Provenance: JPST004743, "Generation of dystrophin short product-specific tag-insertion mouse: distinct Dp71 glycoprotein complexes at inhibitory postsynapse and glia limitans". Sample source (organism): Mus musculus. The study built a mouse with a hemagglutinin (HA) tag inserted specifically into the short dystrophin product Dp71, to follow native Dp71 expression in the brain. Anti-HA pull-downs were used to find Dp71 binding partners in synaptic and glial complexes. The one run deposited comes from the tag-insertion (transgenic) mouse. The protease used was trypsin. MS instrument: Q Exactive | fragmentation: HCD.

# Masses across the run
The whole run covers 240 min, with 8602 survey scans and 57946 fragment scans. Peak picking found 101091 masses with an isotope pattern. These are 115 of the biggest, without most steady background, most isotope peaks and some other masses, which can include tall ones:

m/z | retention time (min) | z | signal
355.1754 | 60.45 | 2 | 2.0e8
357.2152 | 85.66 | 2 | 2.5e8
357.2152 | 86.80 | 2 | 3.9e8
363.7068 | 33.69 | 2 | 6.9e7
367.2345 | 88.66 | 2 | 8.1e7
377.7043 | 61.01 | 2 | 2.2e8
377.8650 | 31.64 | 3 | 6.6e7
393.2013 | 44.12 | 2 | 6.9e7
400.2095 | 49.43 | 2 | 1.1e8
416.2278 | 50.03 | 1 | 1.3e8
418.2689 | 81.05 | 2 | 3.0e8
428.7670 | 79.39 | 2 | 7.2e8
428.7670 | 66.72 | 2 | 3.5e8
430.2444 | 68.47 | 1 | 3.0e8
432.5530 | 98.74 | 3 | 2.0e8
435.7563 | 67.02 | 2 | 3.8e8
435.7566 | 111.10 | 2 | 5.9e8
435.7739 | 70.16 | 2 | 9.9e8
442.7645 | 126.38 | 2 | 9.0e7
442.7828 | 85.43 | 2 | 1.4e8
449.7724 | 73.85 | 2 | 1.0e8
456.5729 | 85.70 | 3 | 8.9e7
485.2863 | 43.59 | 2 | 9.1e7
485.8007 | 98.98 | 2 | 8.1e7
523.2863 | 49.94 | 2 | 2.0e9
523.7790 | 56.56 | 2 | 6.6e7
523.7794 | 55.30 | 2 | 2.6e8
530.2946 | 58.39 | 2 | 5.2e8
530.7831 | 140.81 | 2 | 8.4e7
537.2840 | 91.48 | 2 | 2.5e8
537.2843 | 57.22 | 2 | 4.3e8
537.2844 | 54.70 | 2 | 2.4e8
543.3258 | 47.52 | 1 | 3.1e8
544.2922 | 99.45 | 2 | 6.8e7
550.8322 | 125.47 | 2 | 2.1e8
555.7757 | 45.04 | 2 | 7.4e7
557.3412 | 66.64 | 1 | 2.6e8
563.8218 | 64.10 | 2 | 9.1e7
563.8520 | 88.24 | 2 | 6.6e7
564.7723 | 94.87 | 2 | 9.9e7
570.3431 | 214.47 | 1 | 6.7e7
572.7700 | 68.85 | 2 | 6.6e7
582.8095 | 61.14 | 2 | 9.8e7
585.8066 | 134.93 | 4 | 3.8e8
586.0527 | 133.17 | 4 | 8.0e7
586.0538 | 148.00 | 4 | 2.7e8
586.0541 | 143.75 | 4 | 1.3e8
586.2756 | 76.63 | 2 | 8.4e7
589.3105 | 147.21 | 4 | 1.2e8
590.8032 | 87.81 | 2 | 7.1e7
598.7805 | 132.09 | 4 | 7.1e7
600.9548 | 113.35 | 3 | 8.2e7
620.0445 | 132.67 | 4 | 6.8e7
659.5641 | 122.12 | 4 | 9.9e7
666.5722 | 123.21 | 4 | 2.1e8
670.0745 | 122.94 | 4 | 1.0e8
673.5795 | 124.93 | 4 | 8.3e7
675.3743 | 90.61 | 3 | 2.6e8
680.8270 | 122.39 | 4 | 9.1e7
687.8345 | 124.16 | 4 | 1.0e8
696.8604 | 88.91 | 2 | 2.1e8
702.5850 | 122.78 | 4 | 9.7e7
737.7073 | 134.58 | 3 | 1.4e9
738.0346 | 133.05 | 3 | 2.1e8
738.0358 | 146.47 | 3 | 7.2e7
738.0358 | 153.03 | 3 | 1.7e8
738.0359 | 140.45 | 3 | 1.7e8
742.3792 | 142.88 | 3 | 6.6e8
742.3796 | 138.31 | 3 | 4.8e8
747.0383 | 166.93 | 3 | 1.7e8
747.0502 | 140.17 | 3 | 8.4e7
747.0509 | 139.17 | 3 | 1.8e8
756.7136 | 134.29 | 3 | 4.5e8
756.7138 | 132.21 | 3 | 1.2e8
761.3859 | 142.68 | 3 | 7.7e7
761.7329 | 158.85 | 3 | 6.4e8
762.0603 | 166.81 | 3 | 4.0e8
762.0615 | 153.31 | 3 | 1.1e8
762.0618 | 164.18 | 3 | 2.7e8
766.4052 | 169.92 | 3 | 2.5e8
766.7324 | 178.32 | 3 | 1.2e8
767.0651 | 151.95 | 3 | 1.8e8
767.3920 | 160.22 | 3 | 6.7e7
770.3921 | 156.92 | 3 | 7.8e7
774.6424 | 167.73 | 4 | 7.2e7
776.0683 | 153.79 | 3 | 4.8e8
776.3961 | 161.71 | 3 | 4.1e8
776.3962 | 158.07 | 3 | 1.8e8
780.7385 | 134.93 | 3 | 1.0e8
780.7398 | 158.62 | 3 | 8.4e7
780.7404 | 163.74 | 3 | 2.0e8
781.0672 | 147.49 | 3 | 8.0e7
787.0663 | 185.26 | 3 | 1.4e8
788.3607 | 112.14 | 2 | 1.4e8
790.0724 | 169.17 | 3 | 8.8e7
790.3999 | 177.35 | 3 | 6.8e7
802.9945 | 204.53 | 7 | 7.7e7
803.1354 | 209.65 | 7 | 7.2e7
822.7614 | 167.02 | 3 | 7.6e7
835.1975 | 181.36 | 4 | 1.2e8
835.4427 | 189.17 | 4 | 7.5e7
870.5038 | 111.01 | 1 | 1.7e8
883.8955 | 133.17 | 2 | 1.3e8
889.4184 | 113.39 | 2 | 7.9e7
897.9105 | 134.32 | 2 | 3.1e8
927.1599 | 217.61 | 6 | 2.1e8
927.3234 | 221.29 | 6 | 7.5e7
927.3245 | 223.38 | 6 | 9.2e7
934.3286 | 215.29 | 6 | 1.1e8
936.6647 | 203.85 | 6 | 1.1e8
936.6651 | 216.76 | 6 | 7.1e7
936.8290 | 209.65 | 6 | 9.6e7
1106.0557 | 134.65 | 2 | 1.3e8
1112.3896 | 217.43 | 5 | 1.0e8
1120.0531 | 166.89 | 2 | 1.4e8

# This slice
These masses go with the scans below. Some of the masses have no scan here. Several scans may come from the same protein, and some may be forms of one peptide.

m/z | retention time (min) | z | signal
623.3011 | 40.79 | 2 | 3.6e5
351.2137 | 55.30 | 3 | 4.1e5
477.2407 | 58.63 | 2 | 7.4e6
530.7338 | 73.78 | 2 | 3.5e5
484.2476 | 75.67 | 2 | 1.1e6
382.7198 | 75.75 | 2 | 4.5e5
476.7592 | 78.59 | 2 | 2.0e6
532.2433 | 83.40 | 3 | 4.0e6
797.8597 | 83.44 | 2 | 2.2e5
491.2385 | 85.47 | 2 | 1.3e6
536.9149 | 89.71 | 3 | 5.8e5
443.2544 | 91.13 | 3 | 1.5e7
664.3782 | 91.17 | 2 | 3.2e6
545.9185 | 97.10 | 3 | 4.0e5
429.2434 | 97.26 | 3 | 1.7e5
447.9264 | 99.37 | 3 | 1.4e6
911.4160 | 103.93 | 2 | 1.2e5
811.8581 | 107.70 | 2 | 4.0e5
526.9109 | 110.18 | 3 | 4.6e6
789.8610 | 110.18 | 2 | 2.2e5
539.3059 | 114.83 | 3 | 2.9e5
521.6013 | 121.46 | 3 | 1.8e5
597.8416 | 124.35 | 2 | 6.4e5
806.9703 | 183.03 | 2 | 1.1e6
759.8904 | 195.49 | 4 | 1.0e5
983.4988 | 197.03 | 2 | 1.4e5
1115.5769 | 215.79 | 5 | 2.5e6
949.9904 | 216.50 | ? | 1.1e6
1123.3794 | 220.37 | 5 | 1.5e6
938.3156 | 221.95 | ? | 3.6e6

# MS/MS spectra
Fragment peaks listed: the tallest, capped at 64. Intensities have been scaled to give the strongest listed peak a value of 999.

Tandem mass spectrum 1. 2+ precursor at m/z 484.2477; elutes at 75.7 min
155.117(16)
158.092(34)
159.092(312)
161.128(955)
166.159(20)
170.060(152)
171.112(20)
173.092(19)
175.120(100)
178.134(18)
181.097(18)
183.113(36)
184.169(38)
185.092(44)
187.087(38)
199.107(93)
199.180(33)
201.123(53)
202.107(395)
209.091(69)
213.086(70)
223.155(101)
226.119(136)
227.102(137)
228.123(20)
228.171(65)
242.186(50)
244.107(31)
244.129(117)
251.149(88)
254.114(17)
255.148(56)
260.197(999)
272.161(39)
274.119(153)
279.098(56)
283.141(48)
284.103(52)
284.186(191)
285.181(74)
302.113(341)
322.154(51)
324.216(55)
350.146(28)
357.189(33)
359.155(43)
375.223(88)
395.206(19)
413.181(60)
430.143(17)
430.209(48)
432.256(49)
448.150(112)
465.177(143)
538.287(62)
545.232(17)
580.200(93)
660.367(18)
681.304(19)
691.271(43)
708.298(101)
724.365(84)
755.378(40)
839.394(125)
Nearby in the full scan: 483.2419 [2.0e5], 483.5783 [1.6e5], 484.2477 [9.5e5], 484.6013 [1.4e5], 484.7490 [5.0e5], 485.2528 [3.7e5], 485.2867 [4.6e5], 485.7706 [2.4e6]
Hits: no peptide assigned

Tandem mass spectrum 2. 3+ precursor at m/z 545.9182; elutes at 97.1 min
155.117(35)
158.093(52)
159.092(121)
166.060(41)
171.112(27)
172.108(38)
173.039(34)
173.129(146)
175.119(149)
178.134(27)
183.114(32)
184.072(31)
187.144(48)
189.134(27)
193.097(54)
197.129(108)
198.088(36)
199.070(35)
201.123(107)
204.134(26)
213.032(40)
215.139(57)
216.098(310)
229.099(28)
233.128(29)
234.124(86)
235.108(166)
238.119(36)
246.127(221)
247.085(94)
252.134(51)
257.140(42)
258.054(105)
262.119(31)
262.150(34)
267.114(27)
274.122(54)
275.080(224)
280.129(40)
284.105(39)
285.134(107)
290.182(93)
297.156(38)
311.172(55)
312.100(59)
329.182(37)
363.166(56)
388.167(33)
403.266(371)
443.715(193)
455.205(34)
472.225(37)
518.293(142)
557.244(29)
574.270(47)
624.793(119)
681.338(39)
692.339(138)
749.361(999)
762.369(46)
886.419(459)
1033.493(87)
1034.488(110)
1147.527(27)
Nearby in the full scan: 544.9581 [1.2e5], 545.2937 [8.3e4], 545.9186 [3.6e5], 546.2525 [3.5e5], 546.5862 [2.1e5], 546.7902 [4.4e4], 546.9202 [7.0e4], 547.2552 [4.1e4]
Hits:
#1 NC(cam)LTNFHGM(cam)DLTR, 50%
#2 NC(cam)LTNFHGMD(cam)LTR, 20%
The fragments leave the site open.
Source protein: Small ribosomal subunit protein eS1 (Rps3a, P97351), if the peptide is right
Marked peaks (best match): 749.361 (y6+), 886.419 (y7+), 216.098 (int(TN)), 275.080 (b2+), 246.127 (int(C(cam)L-CO)), 443.715 (y7++), 175.119 (y1+), 692.339 (y5+), 624.793 (y10++), 1034.488 (y8+ isotope), 197.129 (int(LT-H2O)), 285.134 (int(FH)), 258.054 (b2-NH3+), 247.085 (a2+), 1033.493 (y8+), 234.124 (int(NF-CO)), 215.139 (int(LT)), 363.166 (int(TNF)), 311.172 (int(LTN-H2O)), 274.122 (int(C(cam)L)), 158.093 (y1-NH3+), 187.144 (int(LT-CO)), 574.270 (y9++), 257.140 (int(FH-CO)), 681.338 (y11++), 329.182 (int(LTN)), 198.088 (int(TN-H2O)), 388.167 (b3+), 262.119 (int(NF)), 1147.527 (y9+)

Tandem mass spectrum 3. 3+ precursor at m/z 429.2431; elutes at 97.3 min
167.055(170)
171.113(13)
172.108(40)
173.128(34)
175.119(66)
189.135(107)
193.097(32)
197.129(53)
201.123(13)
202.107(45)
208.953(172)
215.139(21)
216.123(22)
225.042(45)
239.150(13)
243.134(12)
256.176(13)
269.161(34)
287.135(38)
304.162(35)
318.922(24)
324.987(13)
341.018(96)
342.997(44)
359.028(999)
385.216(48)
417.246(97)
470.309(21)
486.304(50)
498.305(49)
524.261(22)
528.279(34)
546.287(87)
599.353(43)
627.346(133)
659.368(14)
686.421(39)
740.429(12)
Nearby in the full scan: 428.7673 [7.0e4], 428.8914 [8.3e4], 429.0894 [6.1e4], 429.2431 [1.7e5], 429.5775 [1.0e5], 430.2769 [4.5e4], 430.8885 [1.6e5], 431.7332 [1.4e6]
Hits:
#1 VRELELELDR(me), 60%
#2 VRELELELD(me)R, 30%
The fragments leave the site open.
Source protein: Protein HEXIM1 (Hexim1, Q8R409)
Marked peaks (best match): 627.346 (b5+), 189.135 (y1+), 417.246 (y3+), 546.287 (y4+), 498.305 (b4+), 385.216 (b3+), 599.353 (a5+), 172.108 (y1-NH3+), 287.135 (y2-NH3+), 304.162 (y2+), 528.279 (y4-H2O+), 470.309 (a4+), 659.368 (y5+), 239.150 (b2-NH3+), 256.176 (b2+), 740.429 (b6+)

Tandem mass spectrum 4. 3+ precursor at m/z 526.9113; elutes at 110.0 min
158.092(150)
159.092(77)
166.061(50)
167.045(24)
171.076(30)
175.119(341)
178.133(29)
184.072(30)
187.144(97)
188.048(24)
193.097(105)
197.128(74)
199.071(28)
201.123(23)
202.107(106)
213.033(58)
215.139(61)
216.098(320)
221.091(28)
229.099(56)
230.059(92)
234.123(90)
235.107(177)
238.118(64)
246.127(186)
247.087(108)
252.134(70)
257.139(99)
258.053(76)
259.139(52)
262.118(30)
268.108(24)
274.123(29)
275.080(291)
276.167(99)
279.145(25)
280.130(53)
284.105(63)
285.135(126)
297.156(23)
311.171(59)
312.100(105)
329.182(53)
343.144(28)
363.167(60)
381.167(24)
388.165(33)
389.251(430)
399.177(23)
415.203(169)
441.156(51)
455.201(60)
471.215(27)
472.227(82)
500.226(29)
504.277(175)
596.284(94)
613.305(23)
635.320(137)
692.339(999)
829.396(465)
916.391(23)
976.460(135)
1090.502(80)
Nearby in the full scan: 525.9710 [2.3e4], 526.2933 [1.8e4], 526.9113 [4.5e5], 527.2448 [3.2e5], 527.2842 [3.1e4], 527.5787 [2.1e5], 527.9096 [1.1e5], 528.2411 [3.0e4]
Hits:
#1 NC(cam)LTNFHGMDLTR, 99%
Source protein: Small ribosomal subunit protein eS1 (Rps3a, P97351)
Marked peaks: 692.339 (y6+), 829.396 (y7+), 389.251 (y3+), 175.119 (y1+), 216.098 (int(TN)), 275.080 (b2+), 246.127 (int(C(cam)L-CO)), 504.277 (y4+), 415.203 (y7++), 158.092 (y1-NH3+), 635.320 (y5+), 976.460 (y8+), 285.135 (int(FH)), 247.087 (a2+), 276.167 (y2+), 257.139 (int(FH-CO)), 187.144 (int(LT-CO)), 596.284 (y10++), 234.123 (int(NF-CO)), 1090.502 (y9+), 258.053 (b2-NH3+), 197.128 (int(LT-H2O)), 215.139 (int(LT)), 363.167 (int(TNF)), 311.171 (int(LTN-H2O)), 329.182 (int(LTN)), 259.139 (y2-NH3+), 441.156 (int(HGMD)), 388.165 (b3+), 262.118 (int(NF)), 274.123 (int(C(cam)L)), 500.226 (int(TNFH)), 399.177 (int(NFH))

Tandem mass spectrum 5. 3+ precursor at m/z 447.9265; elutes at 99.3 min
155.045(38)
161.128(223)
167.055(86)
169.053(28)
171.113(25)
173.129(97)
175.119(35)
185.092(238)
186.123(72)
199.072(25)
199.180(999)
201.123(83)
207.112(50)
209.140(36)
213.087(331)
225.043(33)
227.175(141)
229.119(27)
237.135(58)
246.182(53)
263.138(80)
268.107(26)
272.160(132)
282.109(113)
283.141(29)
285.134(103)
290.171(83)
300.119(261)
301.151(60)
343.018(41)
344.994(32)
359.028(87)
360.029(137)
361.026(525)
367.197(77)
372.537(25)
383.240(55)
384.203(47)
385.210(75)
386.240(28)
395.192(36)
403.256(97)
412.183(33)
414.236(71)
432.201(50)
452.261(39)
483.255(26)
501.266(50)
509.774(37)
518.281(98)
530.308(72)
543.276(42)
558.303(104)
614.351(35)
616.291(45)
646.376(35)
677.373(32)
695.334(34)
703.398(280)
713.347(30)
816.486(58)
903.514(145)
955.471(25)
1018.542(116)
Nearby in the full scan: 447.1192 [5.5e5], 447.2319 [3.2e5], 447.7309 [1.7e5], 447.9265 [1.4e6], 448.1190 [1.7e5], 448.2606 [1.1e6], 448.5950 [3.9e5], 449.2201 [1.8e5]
Hits:
#1 LIPDSIGKDIE(me)K, 50%
#2 LIPDSIGKDIEK(me), 40%
The fragments leave the site open.
Source protein: Small ribosomal subunit protein eS1 (Rps3a, P97351)
Marked peaks (best match): 199.180 (a2+), 703.398 (y6+), 300.119 (int(PDS)), 903.514 (y8+), 227.175 (b2+), 272.160 (y2-H2O+), 1018.542 (y9+), 282.109 (int(PDS-H2O)), 558.303 (y10++), 518.281 (y4+), 403.256 (y3+), 290.171 (y2+), 414.236 (int(IGKD)), 301.151 (int(GKD)), 816.486 (y7+), 501.266 (y9-NH3++), 452.261 (y8++), 509.774 (y9++), 646.376 (y5+), 386.240 (int(SIGK)), 372.537 (y10+++)

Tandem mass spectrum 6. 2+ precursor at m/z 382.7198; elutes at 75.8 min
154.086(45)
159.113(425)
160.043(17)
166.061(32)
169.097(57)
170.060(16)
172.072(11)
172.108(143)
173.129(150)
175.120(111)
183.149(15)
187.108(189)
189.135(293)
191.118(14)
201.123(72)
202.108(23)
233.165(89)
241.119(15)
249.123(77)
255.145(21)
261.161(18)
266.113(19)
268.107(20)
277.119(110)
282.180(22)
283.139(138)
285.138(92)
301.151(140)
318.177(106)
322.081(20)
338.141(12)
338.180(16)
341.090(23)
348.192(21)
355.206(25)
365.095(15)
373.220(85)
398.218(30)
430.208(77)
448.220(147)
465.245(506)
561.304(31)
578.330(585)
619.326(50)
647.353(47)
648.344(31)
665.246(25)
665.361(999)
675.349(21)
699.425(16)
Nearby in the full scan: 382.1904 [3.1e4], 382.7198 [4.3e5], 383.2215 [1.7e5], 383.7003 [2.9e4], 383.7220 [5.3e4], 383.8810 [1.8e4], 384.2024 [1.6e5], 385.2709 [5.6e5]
Hits:
#1 VSFVQGK, 70%
Source protein: Uncharacterized protein (Arhgef12, Q3UY99), if the peptide is right
Marked peaks: 665.361 (y6+), 578.330 (y5+), 159.113 (a2+), 187.108 (b2+), 169.097 (b2-H2O+), 647.353 (y6-H2O+), 648.344 (y6-NH3+), 561.304 (b5+)

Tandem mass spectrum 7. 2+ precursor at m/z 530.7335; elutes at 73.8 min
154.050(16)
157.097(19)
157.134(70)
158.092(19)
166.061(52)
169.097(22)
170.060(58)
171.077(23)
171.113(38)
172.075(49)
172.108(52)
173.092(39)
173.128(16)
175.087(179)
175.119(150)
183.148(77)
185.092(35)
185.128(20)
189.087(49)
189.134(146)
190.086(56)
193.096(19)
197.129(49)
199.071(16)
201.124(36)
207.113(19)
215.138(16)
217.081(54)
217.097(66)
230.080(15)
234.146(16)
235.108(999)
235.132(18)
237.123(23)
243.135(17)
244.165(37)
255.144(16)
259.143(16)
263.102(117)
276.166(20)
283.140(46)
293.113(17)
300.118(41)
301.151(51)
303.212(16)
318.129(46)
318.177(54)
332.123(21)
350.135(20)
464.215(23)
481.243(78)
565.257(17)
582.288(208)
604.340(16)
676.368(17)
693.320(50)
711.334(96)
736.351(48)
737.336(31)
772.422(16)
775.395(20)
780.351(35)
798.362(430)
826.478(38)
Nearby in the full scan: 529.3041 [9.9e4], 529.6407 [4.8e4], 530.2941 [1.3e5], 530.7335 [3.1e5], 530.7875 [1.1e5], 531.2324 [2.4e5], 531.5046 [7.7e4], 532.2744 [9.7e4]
Hits:
#1 DFSETYE(me)R, 65%
#2 DFSETYER(me), 25%
The fragments leave the site open.
Source protein: Protein HEXIM1 (Hexim1, Q8R409)
Marked peaks (best match): 235.108 (a2+), 798.362 (y6+), 582.288 (y4+), 175.119 (y1+), 263.102 (b2+), 711.334 (y5+), 481.243 (y3+), 217.081 (int(SE)), 318.177 (y2+), 301.151 (y2-NH3+), 693.320 (y5-H2O+), 189.087 (int(SE-CO)), 318.129 (int(SET)), 300.118 (int(SET-H2O)), 780.351 (y6-H2O+), 464.215 (y3-NH3+), 332.123 (b3-H2O+), 350.135 (b3+), 158.092 (y1-NH3+), 565.257 (y4-NH3+), 199.071 (int(SE-H2O))

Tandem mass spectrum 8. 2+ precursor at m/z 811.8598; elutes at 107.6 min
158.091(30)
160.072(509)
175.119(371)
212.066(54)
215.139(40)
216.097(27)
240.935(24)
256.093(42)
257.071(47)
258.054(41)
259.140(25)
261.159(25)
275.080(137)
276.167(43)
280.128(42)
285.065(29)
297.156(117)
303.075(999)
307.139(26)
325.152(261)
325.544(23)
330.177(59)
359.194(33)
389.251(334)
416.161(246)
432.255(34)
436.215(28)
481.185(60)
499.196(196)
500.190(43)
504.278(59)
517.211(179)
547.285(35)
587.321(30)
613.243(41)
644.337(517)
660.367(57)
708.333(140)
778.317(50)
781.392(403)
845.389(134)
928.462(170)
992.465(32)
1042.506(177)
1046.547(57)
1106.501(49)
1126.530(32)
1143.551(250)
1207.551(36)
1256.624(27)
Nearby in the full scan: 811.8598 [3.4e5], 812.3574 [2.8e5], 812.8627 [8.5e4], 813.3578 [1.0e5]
Compared with scan 4, this peptide measures about 43.99 Da heavier. The peaks in common include scan 4's y1+, y2+, y3+ and y4+.
Hits:
#1 (fo)-NC(cam)LTNFHGM(ox)DLTR, 90%
Source protein: Small ribosomal subunit protein eS1 (Rps3a, P97351)
Marked peaks: 303.075 (b2+), 644.337 (y6-CH4SO+), 781.392 (y7-CH4SO+), 175.119 (y1+), 389.251 (y3+), 1143.551 (y10-CH4SO+), 416.161 (b3+), 499.196 (b4-H2O+), 517.211 (b4+), 1042.506 (y9-CH4SO+), 928.462 (y8-CH4SO+), 708.333 (y6+), 275.080 (a2+), 845.389 (y7+), 504.278 (y4+), 778.317 (b6+), 1106.501 (y9+), 276.167 (y2+), 613.243 (b5-H2O+), 215.139 (int(LT)), 1207.551 (y10+), 992.465 (y8+), 158.091 (y1-NH3+), 285.065 (b2-H2O+), 216.097 (int(TN)), 259.140 (y2-NH3+)

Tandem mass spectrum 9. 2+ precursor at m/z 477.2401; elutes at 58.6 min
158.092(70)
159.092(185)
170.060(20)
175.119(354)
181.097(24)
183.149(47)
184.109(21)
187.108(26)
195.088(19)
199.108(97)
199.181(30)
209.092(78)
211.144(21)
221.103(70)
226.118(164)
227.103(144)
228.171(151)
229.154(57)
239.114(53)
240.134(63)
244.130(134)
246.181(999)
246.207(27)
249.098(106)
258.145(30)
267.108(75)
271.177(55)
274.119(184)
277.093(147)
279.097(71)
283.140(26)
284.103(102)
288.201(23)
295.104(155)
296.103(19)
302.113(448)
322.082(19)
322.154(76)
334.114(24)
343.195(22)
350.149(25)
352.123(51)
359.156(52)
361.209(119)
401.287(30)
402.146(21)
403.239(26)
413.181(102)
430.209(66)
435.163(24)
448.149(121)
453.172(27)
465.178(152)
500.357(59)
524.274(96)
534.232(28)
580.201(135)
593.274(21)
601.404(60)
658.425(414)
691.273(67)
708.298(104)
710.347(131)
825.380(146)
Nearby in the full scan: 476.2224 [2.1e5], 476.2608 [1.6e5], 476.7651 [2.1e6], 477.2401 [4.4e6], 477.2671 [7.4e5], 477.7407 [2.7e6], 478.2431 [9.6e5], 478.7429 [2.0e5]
Hits:
#1 KDWYDVK, 99%
Source protein: Small ribosomal subunit protein eS1 (Rps3a, P97351)
Marked peaks: 246.181 (y2+), 159.092 (imm W), 226.118 (b2-H2O+), 465.178 (int(DWY)), 228.171 (y2-H2O+), 825.380 (y6+), 227.103 (b2-NH3+), 580.201 (int(DWYD)), 244.130 (b2+), 710.347 (y5+), 361.209 (y3+), 708.298 (b5+), 413.181 (b3-NH3+), 524.274 (y4+), 691.273 (b5-NH3+), 430.209 (b3+), 229.154 (y2-NH3+), 343.195 (y3-H2O+), 593.274 (b4+)

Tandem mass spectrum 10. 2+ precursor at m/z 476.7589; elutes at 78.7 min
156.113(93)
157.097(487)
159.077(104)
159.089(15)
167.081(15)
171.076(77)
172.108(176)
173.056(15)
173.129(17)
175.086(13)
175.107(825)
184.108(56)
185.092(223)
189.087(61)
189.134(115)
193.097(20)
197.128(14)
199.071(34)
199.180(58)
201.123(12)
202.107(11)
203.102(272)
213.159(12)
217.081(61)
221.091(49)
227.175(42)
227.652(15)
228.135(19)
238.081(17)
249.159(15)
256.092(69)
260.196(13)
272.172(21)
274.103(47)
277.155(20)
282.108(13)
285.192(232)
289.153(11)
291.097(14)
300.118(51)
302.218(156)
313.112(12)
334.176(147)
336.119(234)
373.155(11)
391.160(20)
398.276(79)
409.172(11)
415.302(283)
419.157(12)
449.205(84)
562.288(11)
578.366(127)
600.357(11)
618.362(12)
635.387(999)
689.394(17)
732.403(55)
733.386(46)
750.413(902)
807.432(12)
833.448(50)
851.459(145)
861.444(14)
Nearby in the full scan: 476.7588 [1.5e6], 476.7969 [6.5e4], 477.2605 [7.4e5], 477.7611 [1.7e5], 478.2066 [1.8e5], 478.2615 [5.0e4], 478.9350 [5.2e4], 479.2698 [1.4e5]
Hits:
#1 TTDGYLLR(me), 90%
Source protein: Small ribosomal subunit protein eS1 (Rps3a, P97351)
Marked peaks: 635.387 (y5+), 750.413 (y6+), 175.107 (a2+), 415.302 (y3+), 203.102 (b2+), 336.119 (int(DGY)), 285.192 (y2-NH3+), 185.092 (b2-H2O+), 172.108 (y1-NH3+), 302.218 (y2+), 334.176 (int(GYL)), 851.459 (y7+), 578.366 (y4+), 189.134 (y1+), 449.205 (int(DGYL)), 398.276 (y3-NH3+), 256.092 (int(TDG-H2O)), 217.081 (int(TD)), 189.087 (int(TD-CO)), 199.180 (int(LL-CO)), 732.403 (y6-H2O+), 300.118 (b3-H2O+), 833.448 (y7-H2O+), 221.091 (int(GY)), 274.103 (int(TDG)), 733.386 (y6-NH3+), 227.175 (int(LL)), 199.071 (int(TD-H2O)), 277.155 (int(YL)), 193.097 (int(GY-CO)), 249.159 (int(YL-CO)), 173.056 (int(DG)), 618.362 (y5-NH3+)

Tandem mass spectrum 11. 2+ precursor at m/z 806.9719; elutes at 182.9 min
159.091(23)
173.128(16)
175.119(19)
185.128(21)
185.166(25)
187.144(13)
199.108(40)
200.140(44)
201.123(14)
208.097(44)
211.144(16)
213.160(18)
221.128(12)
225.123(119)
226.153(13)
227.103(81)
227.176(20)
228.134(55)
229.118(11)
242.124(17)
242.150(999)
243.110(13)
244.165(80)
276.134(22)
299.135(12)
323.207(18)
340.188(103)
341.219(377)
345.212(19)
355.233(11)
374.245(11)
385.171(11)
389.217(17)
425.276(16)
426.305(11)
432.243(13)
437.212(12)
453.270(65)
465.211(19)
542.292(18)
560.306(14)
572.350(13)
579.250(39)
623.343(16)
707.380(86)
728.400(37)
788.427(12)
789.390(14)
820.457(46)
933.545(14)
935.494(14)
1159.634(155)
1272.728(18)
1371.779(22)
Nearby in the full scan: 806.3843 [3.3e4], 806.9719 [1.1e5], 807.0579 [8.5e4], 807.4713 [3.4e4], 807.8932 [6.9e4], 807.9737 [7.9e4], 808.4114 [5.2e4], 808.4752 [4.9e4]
Hits:
#1 LQVLPELLFQSTPK, 99%
Source protein: Slit homolog 3 protein (Slit3, Q9WVB4)
Marked peaks: 242.150 (b2+), 341.219 (b3+), 1159.634 (y10+), 225.123 (b2-NH3+), 340.188 (int(LPE)), 707.380 (y6+), 227.103 (int(PE)), 244.165 (y2+), 453.270 (int(LPEL)), 228.134 (int(QV)), 820.457 (y7+), 200.140 (int(QV-CO)), 199.108 (int(TP)), 728.400 (int(PELLFQ)), 185.166 (int(VL-CO)), 1371.779 (y12+), 276.134 (int(FQ)), 227.176 (int(LL)), 345.212 (y3+), 323.207 (b3-H2O+), 542.292 (y5-H2O+), 1272.728 (y11+), 213.160 (int(VL)), 389.217 (int(LFQ)), 211.144 (int(LP)), 560.306 (y5+), 933.545 (y8+), 432.243 (y4+), 226.153 (y2-H2O+), 374.245 (int(LLF))

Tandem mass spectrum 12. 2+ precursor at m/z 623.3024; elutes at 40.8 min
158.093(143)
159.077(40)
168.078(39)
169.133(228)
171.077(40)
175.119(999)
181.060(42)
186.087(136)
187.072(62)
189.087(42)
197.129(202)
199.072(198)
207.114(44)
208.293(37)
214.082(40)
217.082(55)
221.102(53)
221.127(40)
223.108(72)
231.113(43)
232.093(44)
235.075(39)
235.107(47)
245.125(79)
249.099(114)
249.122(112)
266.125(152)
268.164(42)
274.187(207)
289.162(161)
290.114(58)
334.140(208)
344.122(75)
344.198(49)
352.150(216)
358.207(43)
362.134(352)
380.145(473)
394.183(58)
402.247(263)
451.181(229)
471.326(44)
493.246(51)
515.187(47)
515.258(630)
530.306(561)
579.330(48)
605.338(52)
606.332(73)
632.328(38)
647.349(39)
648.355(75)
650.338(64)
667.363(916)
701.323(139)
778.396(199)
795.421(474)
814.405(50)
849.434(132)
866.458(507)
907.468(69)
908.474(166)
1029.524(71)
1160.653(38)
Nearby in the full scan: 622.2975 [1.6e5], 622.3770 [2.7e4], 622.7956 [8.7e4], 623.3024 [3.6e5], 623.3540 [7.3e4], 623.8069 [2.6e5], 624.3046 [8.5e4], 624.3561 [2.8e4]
Hits:
#1 (fo)-TSYAQHQQVR, 90%
Source protein: Small ribosomal subunit protein eS1 (Rps3a, P97351)
Marked peaks: 175.119 (y1+), 667.363 (y5+), 530.306 (y4+), 866.458 (y7+), 795.421 (y6+), 380.145 (b3+), 362.134 (b3-H2O+), 402.247 (y3+), 451.181 (b4+), 352.150 (a3+), 274.187 (y2+), 778.396 (y6-NH3+), 199.072 (b2-H2O+), 266.125 (int(QH)), 158.093 (y1-NH3+), 849.434 (y7-NH3+), 1029.524 (y8+), 650.338 (y5-NH3+), 394.183 (int(QHQ)), 217.082 (b2+), 235.107 (int(YA)), 207.114 (int(YA-CO)), 189.087 (a2+)

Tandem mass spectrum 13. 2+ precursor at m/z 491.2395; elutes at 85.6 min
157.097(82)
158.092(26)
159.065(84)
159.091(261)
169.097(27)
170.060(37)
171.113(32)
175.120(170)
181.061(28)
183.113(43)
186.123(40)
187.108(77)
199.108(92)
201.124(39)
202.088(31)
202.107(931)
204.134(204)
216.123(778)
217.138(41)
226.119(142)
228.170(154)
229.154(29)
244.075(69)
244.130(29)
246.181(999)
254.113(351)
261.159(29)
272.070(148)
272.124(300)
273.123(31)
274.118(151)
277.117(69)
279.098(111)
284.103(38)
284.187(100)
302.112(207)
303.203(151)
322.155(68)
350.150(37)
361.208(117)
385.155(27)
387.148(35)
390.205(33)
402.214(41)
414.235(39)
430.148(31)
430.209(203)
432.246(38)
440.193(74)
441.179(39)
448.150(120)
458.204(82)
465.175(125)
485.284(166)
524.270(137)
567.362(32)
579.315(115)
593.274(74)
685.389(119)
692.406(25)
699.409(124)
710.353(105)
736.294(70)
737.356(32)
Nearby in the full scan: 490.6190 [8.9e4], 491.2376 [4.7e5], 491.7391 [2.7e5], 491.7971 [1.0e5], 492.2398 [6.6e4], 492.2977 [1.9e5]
Compared with scan 9, the neutral mass is about 28.00 Da heavier. Shared peaks include that scan's y2+, y3+, y4+ and y5+. Moved by the same mass: scan 9's b2+ to 272.124, b3+ to 458.204, b5+ to 736.294.
Hits:
#1 (fo)-KDWYDVK, 60%
#2 K(fo)DWYDVK, 30%
The fragments leave the site open.
Source protein: Small ribosomal subunit protein eS1 (Rps3a, P97351)
Marked peaks (best match): 246.181 (y2+), 254.113 (b2-H2O+), 272.124 (b2+), 159.091 (imm W), 430.209 (a3+), 228.170 (y2-H2O+), 524.270 (y4+), 465.175 (int(DWY)), 361.208 (y3+), 710.353 (y5+), 157.097 (b1+), 458.204 (b3+), 440.193 (b3-H2O+), 736.294 (b5+), 441.179 (b3-NH3+), 244.130 (a2+), 229.154 (y2-NH3+)

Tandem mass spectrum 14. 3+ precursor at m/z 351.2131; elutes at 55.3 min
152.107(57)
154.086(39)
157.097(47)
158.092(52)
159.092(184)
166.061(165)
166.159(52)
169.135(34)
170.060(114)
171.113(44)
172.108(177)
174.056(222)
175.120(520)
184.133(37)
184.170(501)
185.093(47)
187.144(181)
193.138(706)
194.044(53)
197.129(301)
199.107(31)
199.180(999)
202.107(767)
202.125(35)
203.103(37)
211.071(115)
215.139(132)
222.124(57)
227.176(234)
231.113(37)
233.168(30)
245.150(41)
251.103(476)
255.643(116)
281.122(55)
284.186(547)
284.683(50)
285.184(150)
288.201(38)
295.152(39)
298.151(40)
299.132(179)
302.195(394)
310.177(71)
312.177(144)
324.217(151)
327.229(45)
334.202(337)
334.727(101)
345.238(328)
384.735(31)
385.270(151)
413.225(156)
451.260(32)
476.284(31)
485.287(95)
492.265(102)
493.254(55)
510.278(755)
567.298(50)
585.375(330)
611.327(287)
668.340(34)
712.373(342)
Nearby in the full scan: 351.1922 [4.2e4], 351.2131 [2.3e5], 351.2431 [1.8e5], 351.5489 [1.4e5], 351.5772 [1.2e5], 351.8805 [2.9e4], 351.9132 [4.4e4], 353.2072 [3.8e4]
Hits:
#1 LLLTTPTHR, 99%
Source protein: Slit homolog 3 protein (Slit3, Q9WVB4)
Marked peaks: 199.180 (a2+), 510.278 (y4+), 175.120 (y1+), 712.373 (y6+), 611.327 (y5+), 227.176 (b2+), 413.225 (y3+), 312.177 (y2+), 255.643 (y4++), 492.265 (y4-H2O+), 493.254 (y4-NH3+), 158.092 (y1-NH3+), 295.152 (y2-NH3+)

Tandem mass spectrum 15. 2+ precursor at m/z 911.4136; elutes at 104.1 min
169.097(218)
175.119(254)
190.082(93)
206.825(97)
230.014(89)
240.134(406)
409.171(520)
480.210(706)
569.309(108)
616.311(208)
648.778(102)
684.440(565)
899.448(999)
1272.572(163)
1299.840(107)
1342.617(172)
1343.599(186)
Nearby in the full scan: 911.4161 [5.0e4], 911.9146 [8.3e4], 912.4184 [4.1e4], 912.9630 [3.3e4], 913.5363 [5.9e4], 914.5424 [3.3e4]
Hits:
#1 (pyro)-QEAPAAGGEEPWGQQQR, 85%
Source protein: Protein HEXIM1 (Hexim1, Q8R409)
Marked peaks: 899.448 (y7+), 480.210 (b5+), 409.171 (b4+), 240.134 (int(APA)), 175.119 (y1+), 169.097 (int(AP)), 616.311 (y5+), 1342.617 (y12+)

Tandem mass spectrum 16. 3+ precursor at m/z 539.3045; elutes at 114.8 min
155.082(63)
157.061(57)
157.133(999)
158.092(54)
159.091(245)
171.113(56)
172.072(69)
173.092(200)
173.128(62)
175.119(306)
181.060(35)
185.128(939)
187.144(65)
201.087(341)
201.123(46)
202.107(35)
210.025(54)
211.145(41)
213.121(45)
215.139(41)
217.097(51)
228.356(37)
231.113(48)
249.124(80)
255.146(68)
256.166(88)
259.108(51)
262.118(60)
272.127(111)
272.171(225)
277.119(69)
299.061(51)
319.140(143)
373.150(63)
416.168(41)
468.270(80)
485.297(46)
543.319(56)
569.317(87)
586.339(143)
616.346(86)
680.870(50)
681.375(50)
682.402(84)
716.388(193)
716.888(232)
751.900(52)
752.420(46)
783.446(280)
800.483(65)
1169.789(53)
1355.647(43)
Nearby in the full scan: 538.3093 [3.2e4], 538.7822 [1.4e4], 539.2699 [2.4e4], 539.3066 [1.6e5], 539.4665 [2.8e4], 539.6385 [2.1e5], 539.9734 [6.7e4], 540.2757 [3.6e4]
Hits:
#1 LAAEFNGLTLTGRPR, 99%
Source protein: Ankyrin repeat domain 34A (Ankrd34a, B2RW11)
Marked peaks: 157.133 (a2+), 185.128 (b2+), 201.087 (int(AE)), 175.119 (y1+), 783.446 (y7-NH3+), 716.888 (y13++ isotope), 272.171 (y2+), 173.092 (int(AE-CO)), 716.388 (y13++), 319.140 (int(FNG)), 586.339 (y5+), 256.166 (b3+), 569.317 (y5-NH3+), 616.346 (y11++), 682.402 (y6-NH3+), 249.124 (int(EF-CO)), 468.270 (y4-NH3+), 277.119 (int(EF)), 172.072 (int(NG)), 255.146 (y2-NH3+), 800.483 (y7+), 187.144 (int(LT-CO)), 262.118 (int(FN)), 171.113 (int(GL)), 158.092 (y1-NH3+), 751.900 (y14++), 259.108 (int(EF-H2O)), 681.375 (y12++ isotope), 680.870 (y12++), 485.297 (y4+), 215.139 (int(LT))

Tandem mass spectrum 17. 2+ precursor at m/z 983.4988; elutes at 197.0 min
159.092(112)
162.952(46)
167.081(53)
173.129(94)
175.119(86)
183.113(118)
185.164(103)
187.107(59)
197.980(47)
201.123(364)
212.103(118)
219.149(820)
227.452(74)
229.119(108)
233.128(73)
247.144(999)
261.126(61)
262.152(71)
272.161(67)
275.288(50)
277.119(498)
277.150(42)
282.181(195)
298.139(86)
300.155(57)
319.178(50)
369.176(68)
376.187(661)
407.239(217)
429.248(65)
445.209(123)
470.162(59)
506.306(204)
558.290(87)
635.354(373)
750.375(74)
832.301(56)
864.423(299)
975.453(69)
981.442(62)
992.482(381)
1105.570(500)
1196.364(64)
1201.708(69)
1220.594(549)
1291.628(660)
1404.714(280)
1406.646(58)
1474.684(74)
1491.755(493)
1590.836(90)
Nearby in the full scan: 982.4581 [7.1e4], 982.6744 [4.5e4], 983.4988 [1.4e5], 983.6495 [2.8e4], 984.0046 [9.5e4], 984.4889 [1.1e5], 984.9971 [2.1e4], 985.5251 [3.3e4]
Hits:
#1 VFEVSLADLQNDEVAFR(me), 65%
Source protein: Small ribosomal subunit protein eS1 (Rps3a, P97351), if the peptide is right
Marked peaks: 247.144 (b2+), 219.149 (a2+), 376.187 (b3+), 1291.628 (y11+), 1220.594 (y10+), 1105.570 (y9+), 277.119 (int(FE)), 1491.755 (y13+), 992.482 (y8+), 635.354 (y5+), 201.123 (int(SL)), 864.423 (y7+), 1404.714 (y12+), 407.239 (y3+), 506.306 (y4+), 183.113 (int(SL-H2O)), 229.119 (int(EV)), 173.129 (int(SL-CO)), 1590.836 (y14+), 750.375 (y6+), 975.453 (y8-NH3+), 272.161 (int(SLA)), 187.107 (int(VS)), 300.155 (int(LAD)), 319.178 (y2-NH3+)

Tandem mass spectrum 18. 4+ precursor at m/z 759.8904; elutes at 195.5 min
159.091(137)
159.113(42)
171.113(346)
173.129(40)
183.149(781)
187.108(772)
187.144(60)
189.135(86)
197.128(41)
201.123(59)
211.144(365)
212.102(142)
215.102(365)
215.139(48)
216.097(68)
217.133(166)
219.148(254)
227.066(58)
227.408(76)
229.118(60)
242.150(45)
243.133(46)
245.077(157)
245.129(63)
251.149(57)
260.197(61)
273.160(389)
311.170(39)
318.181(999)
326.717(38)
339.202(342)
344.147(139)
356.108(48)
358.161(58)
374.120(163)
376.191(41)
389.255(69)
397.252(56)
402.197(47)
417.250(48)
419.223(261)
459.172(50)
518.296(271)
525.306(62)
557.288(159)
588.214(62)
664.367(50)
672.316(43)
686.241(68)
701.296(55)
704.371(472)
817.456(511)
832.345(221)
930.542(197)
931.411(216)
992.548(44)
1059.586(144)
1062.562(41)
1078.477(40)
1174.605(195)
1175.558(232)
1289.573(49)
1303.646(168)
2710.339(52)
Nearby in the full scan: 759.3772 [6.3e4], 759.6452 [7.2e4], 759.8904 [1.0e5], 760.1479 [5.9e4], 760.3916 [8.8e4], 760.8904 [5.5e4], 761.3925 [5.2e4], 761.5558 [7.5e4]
Hits:
#1 GLFVPLQ(deam)SIQTLHLAQNPFVC(cam)DC(cam)HLK, 25%
#2 GLFVPLQSIQ(deam)TLHLAQNPFVC(cam)DC(cam)HLK, 25%
#3 GLFVPLQSIQTLHLAQ(deam)NPFVC(cam)DC(cam)HLK, 20%
#4 GLFVPLQSIQTLHLAQNPFVC(cam)DC(cam)HLK with an M+1 precursor, 15%
A deamidated peptide is hard to tell from a heavier isotope of the unmodified one.
Source protein: Slit homolog 3 protein (Slit3, Q9WVB4)
Marked peaks (best match): 318.181 (b3+), 171.113 (b2+), 832.345 (y6+), 931.411 (y7+), 1174.605 (b21-NH3++), 557.288 (y4+), 389.255 (a4+), 260.197 (y2+), 397.252 (y3+), 1289.573 (y10+), 417.250 (b4+), 672.316 (y5+), 1078.477 (y8+)

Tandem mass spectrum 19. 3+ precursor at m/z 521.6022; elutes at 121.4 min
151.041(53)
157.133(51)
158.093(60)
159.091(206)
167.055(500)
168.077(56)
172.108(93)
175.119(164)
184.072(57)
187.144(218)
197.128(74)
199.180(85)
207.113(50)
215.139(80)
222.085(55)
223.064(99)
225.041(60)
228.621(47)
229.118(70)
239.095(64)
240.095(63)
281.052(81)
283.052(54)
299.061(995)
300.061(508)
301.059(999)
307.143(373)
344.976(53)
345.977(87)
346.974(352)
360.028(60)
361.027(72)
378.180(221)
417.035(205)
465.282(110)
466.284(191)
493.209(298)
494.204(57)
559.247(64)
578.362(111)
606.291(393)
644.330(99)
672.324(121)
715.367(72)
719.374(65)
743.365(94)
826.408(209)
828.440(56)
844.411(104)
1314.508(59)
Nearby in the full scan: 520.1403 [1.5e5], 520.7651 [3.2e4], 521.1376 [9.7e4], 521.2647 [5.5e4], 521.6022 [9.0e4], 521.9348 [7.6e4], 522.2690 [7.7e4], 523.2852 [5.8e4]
Hits:
#1 GDRETLATLLDAC(cam)K, 99%
Source protein: Ankyrin repeat domain 34A (Ankrd34a, B2RW11)
Marked peaks: 606.291 (y5+), 307.143 (y2+), 493.209 (y4+), 378.180 (y3+), 826.408 (b8-H2O+), 672.324 (b6+), 844.411 (b8+), 644.330 (a6+), 743.365 (b7+), 715.367 (a7+), 719.374 (y6+), 559.247 (b5+)

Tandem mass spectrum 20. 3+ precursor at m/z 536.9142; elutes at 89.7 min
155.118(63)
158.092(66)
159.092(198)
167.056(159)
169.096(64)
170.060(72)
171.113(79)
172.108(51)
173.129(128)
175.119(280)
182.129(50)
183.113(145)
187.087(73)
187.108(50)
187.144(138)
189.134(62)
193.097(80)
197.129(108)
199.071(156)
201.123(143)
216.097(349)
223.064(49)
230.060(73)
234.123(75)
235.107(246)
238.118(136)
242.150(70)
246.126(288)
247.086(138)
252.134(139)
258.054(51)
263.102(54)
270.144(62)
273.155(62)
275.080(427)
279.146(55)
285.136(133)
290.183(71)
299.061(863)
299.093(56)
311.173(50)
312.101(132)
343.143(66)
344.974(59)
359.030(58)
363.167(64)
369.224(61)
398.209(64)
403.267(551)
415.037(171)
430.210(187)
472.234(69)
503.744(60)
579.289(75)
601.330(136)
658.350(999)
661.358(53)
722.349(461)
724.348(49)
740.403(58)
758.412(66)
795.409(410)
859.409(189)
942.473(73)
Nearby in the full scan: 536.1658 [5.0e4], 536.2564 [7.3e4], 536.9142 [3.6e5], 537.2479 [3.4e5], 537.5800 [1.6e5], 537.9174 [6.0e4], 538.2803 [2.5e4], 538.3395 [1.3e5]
Compared with scan 4, the neutral mass is about 30.01 Da heavier. The peaks in common include that scan's b2+. Moved by the same mass, divided by the ion's charge: that scan's y6+ to 722.349, y7+ to 859.409, y7++ to 430.210.
Hits:
#1 NC(cam)LTNFHGM(ox)DLTR(me), 85%
Source protein: Small ribosomal subunit protein eS1 (Rps3a, P97351)
Marked peaks: 658.350 (y6-CH4SO+), 403.267 (y3+), 722.349 (y6+), 275.080 (b2+), 795.409 (y7-CH4SO+), 859.409 (y7+), 430.210 (y7++), 247.086 (a2+), 601.330 (y5-CH4SO+), 290.183 (y2+), 363.167 (int(TNF)), 398.209 (y7-CH4SO++), 273.155 (y2-NH3+), 189.134 (y1+), 503.744 (y8++), 172.108 (y1-NH3+), 258.054 (b2-NH3+)

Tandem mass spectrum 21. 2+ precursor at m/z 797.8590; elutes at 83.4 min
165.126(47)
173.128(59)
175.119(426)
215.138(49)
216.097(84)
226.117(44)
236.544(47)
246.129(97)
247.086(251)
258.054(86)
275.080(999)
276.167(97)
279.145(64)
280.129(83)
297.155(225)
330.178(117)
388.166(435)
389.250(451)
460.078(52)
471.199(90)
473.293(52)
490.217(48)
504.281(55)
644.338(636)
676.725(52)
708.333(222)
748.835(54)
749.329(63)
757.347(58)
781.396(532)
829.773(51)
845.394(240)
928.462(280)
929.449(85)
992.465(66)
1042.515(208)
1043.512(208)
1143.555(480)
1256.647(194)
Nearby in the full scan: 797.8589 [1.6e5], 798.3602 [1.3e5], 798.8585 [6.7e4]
Relative to scan 20, the neutral mass is about 14.02 Da lighter. Recurring here: scan 20's b2+. Shifted by that mass: that scan's y1+ to 175.119, y2+ to 276.167, y3+ to 389.250, y6+ to 708.333, y7+ to 845.394.
Hits:
#1 NC(cam)LTNFHGM(ox)DLTR, 99%
Source protein: Small ribosomal subunit protein eS1 (Rps3a, P97351)
Marked peaks: 275.080 (b2+), 644.338 (y6-CH4SO+), 781.396 (y7-CH4SO+), 1143.555 (y10-CH4SO+), 389.250 (y3+), 388.166 (b3+), 175.119 (y1+), 928.462 (y8-CH4SO+), 247.086 (a2+), 845.394 (y7+), 708.333 (y6+), 1256.647 (y11-CH4SO+), 276.167 (y2+), 471.199 (b4-H2O+), 258.054 (b2-NH3+), 216.097 (int(TN)), 992.465 (y8+), 504.281 (y4+), 215.138 (int(LT))

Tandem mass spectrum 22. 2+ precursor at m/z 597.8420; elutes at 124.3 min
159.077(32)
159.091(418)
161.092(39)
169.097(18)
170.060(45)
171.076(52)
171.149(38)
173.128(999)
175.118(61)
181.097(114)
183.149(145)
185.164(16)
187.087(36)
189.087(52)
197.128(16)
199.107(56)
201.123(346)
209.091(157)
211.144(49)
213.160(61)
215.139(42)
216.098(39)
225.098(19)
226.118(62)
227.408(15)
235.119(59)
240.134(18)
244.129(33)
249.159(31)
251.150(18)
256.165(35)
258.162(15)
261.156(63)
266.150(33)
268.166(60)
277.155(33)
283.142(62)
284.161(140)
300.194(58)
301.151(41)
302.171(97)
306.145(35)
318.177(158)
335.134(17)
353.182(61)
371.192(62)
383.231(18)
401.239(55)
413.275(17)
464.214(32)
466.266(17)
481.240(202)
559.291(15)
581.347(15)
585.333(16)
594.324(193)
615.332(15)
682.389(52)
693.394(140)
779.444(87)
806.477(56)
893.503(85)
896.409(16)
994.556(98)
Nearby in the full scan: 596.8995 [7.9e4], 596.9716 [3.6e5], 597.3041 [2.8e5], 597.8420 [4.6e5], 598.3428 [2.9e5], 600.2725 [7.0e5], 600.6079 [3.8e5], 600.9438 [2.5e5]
Hits:
#1 SLTSLVLYGNK, 99%
Source protein: Slit homolog 3 protein (Slit3, Q9WVB4)
Marked peaks: 173.128 (a2+), 201.123 (b2+), 481.240 (y4+), 594.324 (y5+), 318.177 (y3+), 284.161 (b3-H2O+), 693.394 (y6+), 994.556 (y9+), 302.171 (b3+), 893.503 (y8+), 261.156 (y2+), 371.192 (b4-H2O+), 213.160 (int(LV)), 300.194 (int(SLV)), 806.477 (y7+), 401.239 (int(TSLV)), 171.076 (int(TS-H2O)), 189.087 (int(TS)), 215.139 (int(LT)), 301.151 (y3-NH3+), 161.092 (int(TS-CO)), 277.155 (int(LY)), 244.129 (y2-NH3+), 464.214 (y4-NH3+), 249.159 (int(LY-CO)), 335.134 (int(YGN)), 413.275 (int(SLVL)), 197.128 (int(LT-H2O)), 185.164 (int(LV-CO))

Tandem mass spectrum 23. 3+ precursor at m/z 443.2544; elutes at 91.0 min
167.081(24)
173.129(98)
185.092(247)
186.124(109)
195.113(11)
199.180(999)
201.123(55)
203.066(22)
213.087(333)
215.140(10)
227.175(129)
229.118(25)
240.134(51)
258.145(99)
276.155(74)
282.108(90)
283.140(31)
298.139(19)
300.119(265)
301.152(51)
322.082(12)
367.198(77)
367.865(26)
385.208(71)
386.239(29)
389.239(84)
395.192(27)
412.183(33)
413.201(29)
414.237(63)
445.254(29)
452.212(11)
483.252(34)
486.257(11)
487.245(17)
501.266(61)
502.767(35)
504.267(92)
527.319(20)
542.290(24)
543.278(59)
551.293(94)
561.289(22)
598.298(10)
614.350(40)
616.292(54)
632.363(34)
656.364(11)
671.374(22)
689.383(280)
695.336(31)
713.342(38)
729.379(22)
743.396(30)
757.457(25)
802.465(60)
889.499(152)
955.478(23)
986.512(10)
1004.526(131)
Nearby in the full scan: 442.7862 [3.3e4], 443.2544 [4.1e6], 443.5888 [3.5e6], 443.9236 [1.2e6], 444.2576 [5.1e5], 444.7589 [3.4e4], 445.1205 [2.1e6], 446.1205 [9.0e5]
Hits:
#1 LIPDSIGKDIEK, 99%
Source protein: Small ribosomal subunit protein eS1 (Rps3a, P97351)
Marked peaks: 199.180 (a2+), 213.087 (int(PD)), 689.383 (y6+), 300.119 (int(PDS)), 185.092 (int(PD-CO)), 889.499 (y8+), 1004.526 (y9+), 227.175 (b2+), 186.124 (int(GK)), 258.145 (y2-H2O+), 173.129 (int(SI-CO)), 551.293 (y10++), 504.267 (y4+), 282.108 (int(PDS-H2O)), 389.239 (y3+), 276.155 (y2+), 414.237 (int(IGKD)), 802.465 (y7+), 201.123 (int(SI)), 301.152 (int(GKD)), 614.350 (y5-H2O+), 502.767 (y9++), 632.363 (y5+), 386.239 (int(SIGK)), 413.201 (int(IPDS)), 445.254 (y8++), 367.865 (y10+++), 229.118 (int(DI)), 542.290 (y10-H2O++), 671.374 (y6-H2O+), 203.066 (int(DS)), 487.245 (y4-NH3+), 486.257 (y4-H2O+), 986.512 (y9-H2O+)

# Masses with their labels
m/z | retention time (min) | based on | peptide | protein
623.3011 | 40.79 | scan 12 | (fo)-TSYAQHQQVR | Rps3a
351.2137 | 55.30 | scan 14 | LLLTTPTHR | Slit3
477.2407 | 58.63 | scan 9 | KDWYDVK | Rps3a
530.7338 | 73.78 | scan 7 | DFSETYE(me)R (site uncertain) | Hexim1
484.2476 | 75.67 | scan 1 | unlabelled | -
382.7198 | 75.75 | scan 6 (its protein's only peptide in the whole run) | VSFVQGK (uncertain) | Arhgef12, if the peptide is right (rests on one peptide)
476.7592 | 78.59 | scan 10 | TTDGYLLR(me) | Rps3a
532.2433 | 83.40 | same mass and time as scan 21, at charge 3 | NC(cam)LTNFHGM(ox)DLTR | Rps3a
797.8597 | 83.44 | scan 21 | NC(cam)LTNFHGM(ox)DLTR | Rps3a
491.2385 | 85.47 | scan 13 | (fo)-KDWYDVK (site uncertain) | Rps3a
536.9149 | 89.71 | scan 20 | NC(cam)LTNFHGM(ox)DLTR(me) | Rps3a
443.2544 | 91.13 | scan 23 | LIPDSIGKDIEK | Rps3a
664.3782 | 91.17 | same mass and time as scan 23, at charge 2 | LIPDSIGKDIEK | Rps3a
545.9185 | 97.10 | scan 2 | NC(cam)LTNFHGM(cam)DLTR (uncertain) | Rps3a, if the peptide is right
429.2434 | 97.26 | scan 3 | VRELELELDR(me) (site uncertain) | Hexim1
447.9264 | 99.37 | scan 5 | LIPDSIGKDIE(me)K (site uncertain) | Rps3a
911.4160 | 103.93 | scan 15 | (pyro)-QEAPAAGGEEPWGQQQR | Hexim1
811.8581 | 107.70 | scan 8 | (fo)-NC(cam)LTNFHGM(ox)DLTR | Rps3a
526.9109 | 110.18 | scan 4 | NC(cam)LTNFHGMDLTR | Rps3a
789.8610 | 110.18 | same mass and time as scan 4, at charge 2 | NC(cam)LTNFHGMDLTR | Rps3a
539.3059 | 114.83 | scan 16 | LAAEFNGLTLTGRPR | Ankrd34a
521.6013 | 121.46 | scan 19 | GDRETLATLLDAC(cam)K | Ankrd34a
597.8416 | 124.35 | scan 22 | SLTSLVLYGNK | Slit3
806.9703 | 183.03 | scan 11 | LQVLPELLFQSTPK | Slit3
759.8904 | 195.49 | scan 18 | GLFVPLQ(deam)SIQTLHLAQNPFVC(cam)DC(cam)HLK (uncertain) | Slit3
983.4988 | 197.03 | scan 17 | VFEVSLADLQNDEVAFR(me) (uncertain) | Rps3a, if the peptide is right
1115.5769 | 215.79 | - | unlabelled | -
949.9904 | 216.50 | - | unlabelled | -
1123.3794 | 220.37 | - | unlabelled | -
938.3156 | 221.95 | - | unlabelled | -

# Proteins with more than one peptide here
- Scans 3, 7 and 15: 3 peptides of Protein HEXIM1 (Hexim1, Q8R409). These scans cover residues 127-143, 263-270 and 319-328 of its 356 residues.
- Scans 4, 5, 8, 9, 10, 12, 13, 20, 21 and 23: 5 peptides of Small ribosomal subunit protein eS1 (Rps3a, P97351). These scans cover residues 28-34, 95-107, 129-136, 153-162 and 188-199 of its 264 residues. Scans 2 and 17 may belong here too.
- Scans 11, 14, 18 and 22: 4 peptides of Slit homolog 3 protein (Slit3, Q9WVB4). These scans cover residues 121-134, 356-366, 421-446 and 894-902 of its 1523 residues.
- Scans 16 and 19: 2 peptides of Ankyrin repeat domain 34A (Ankrd34a, B2RW11). These scans cover residues 122-135 and 270-284 of its 495 residues.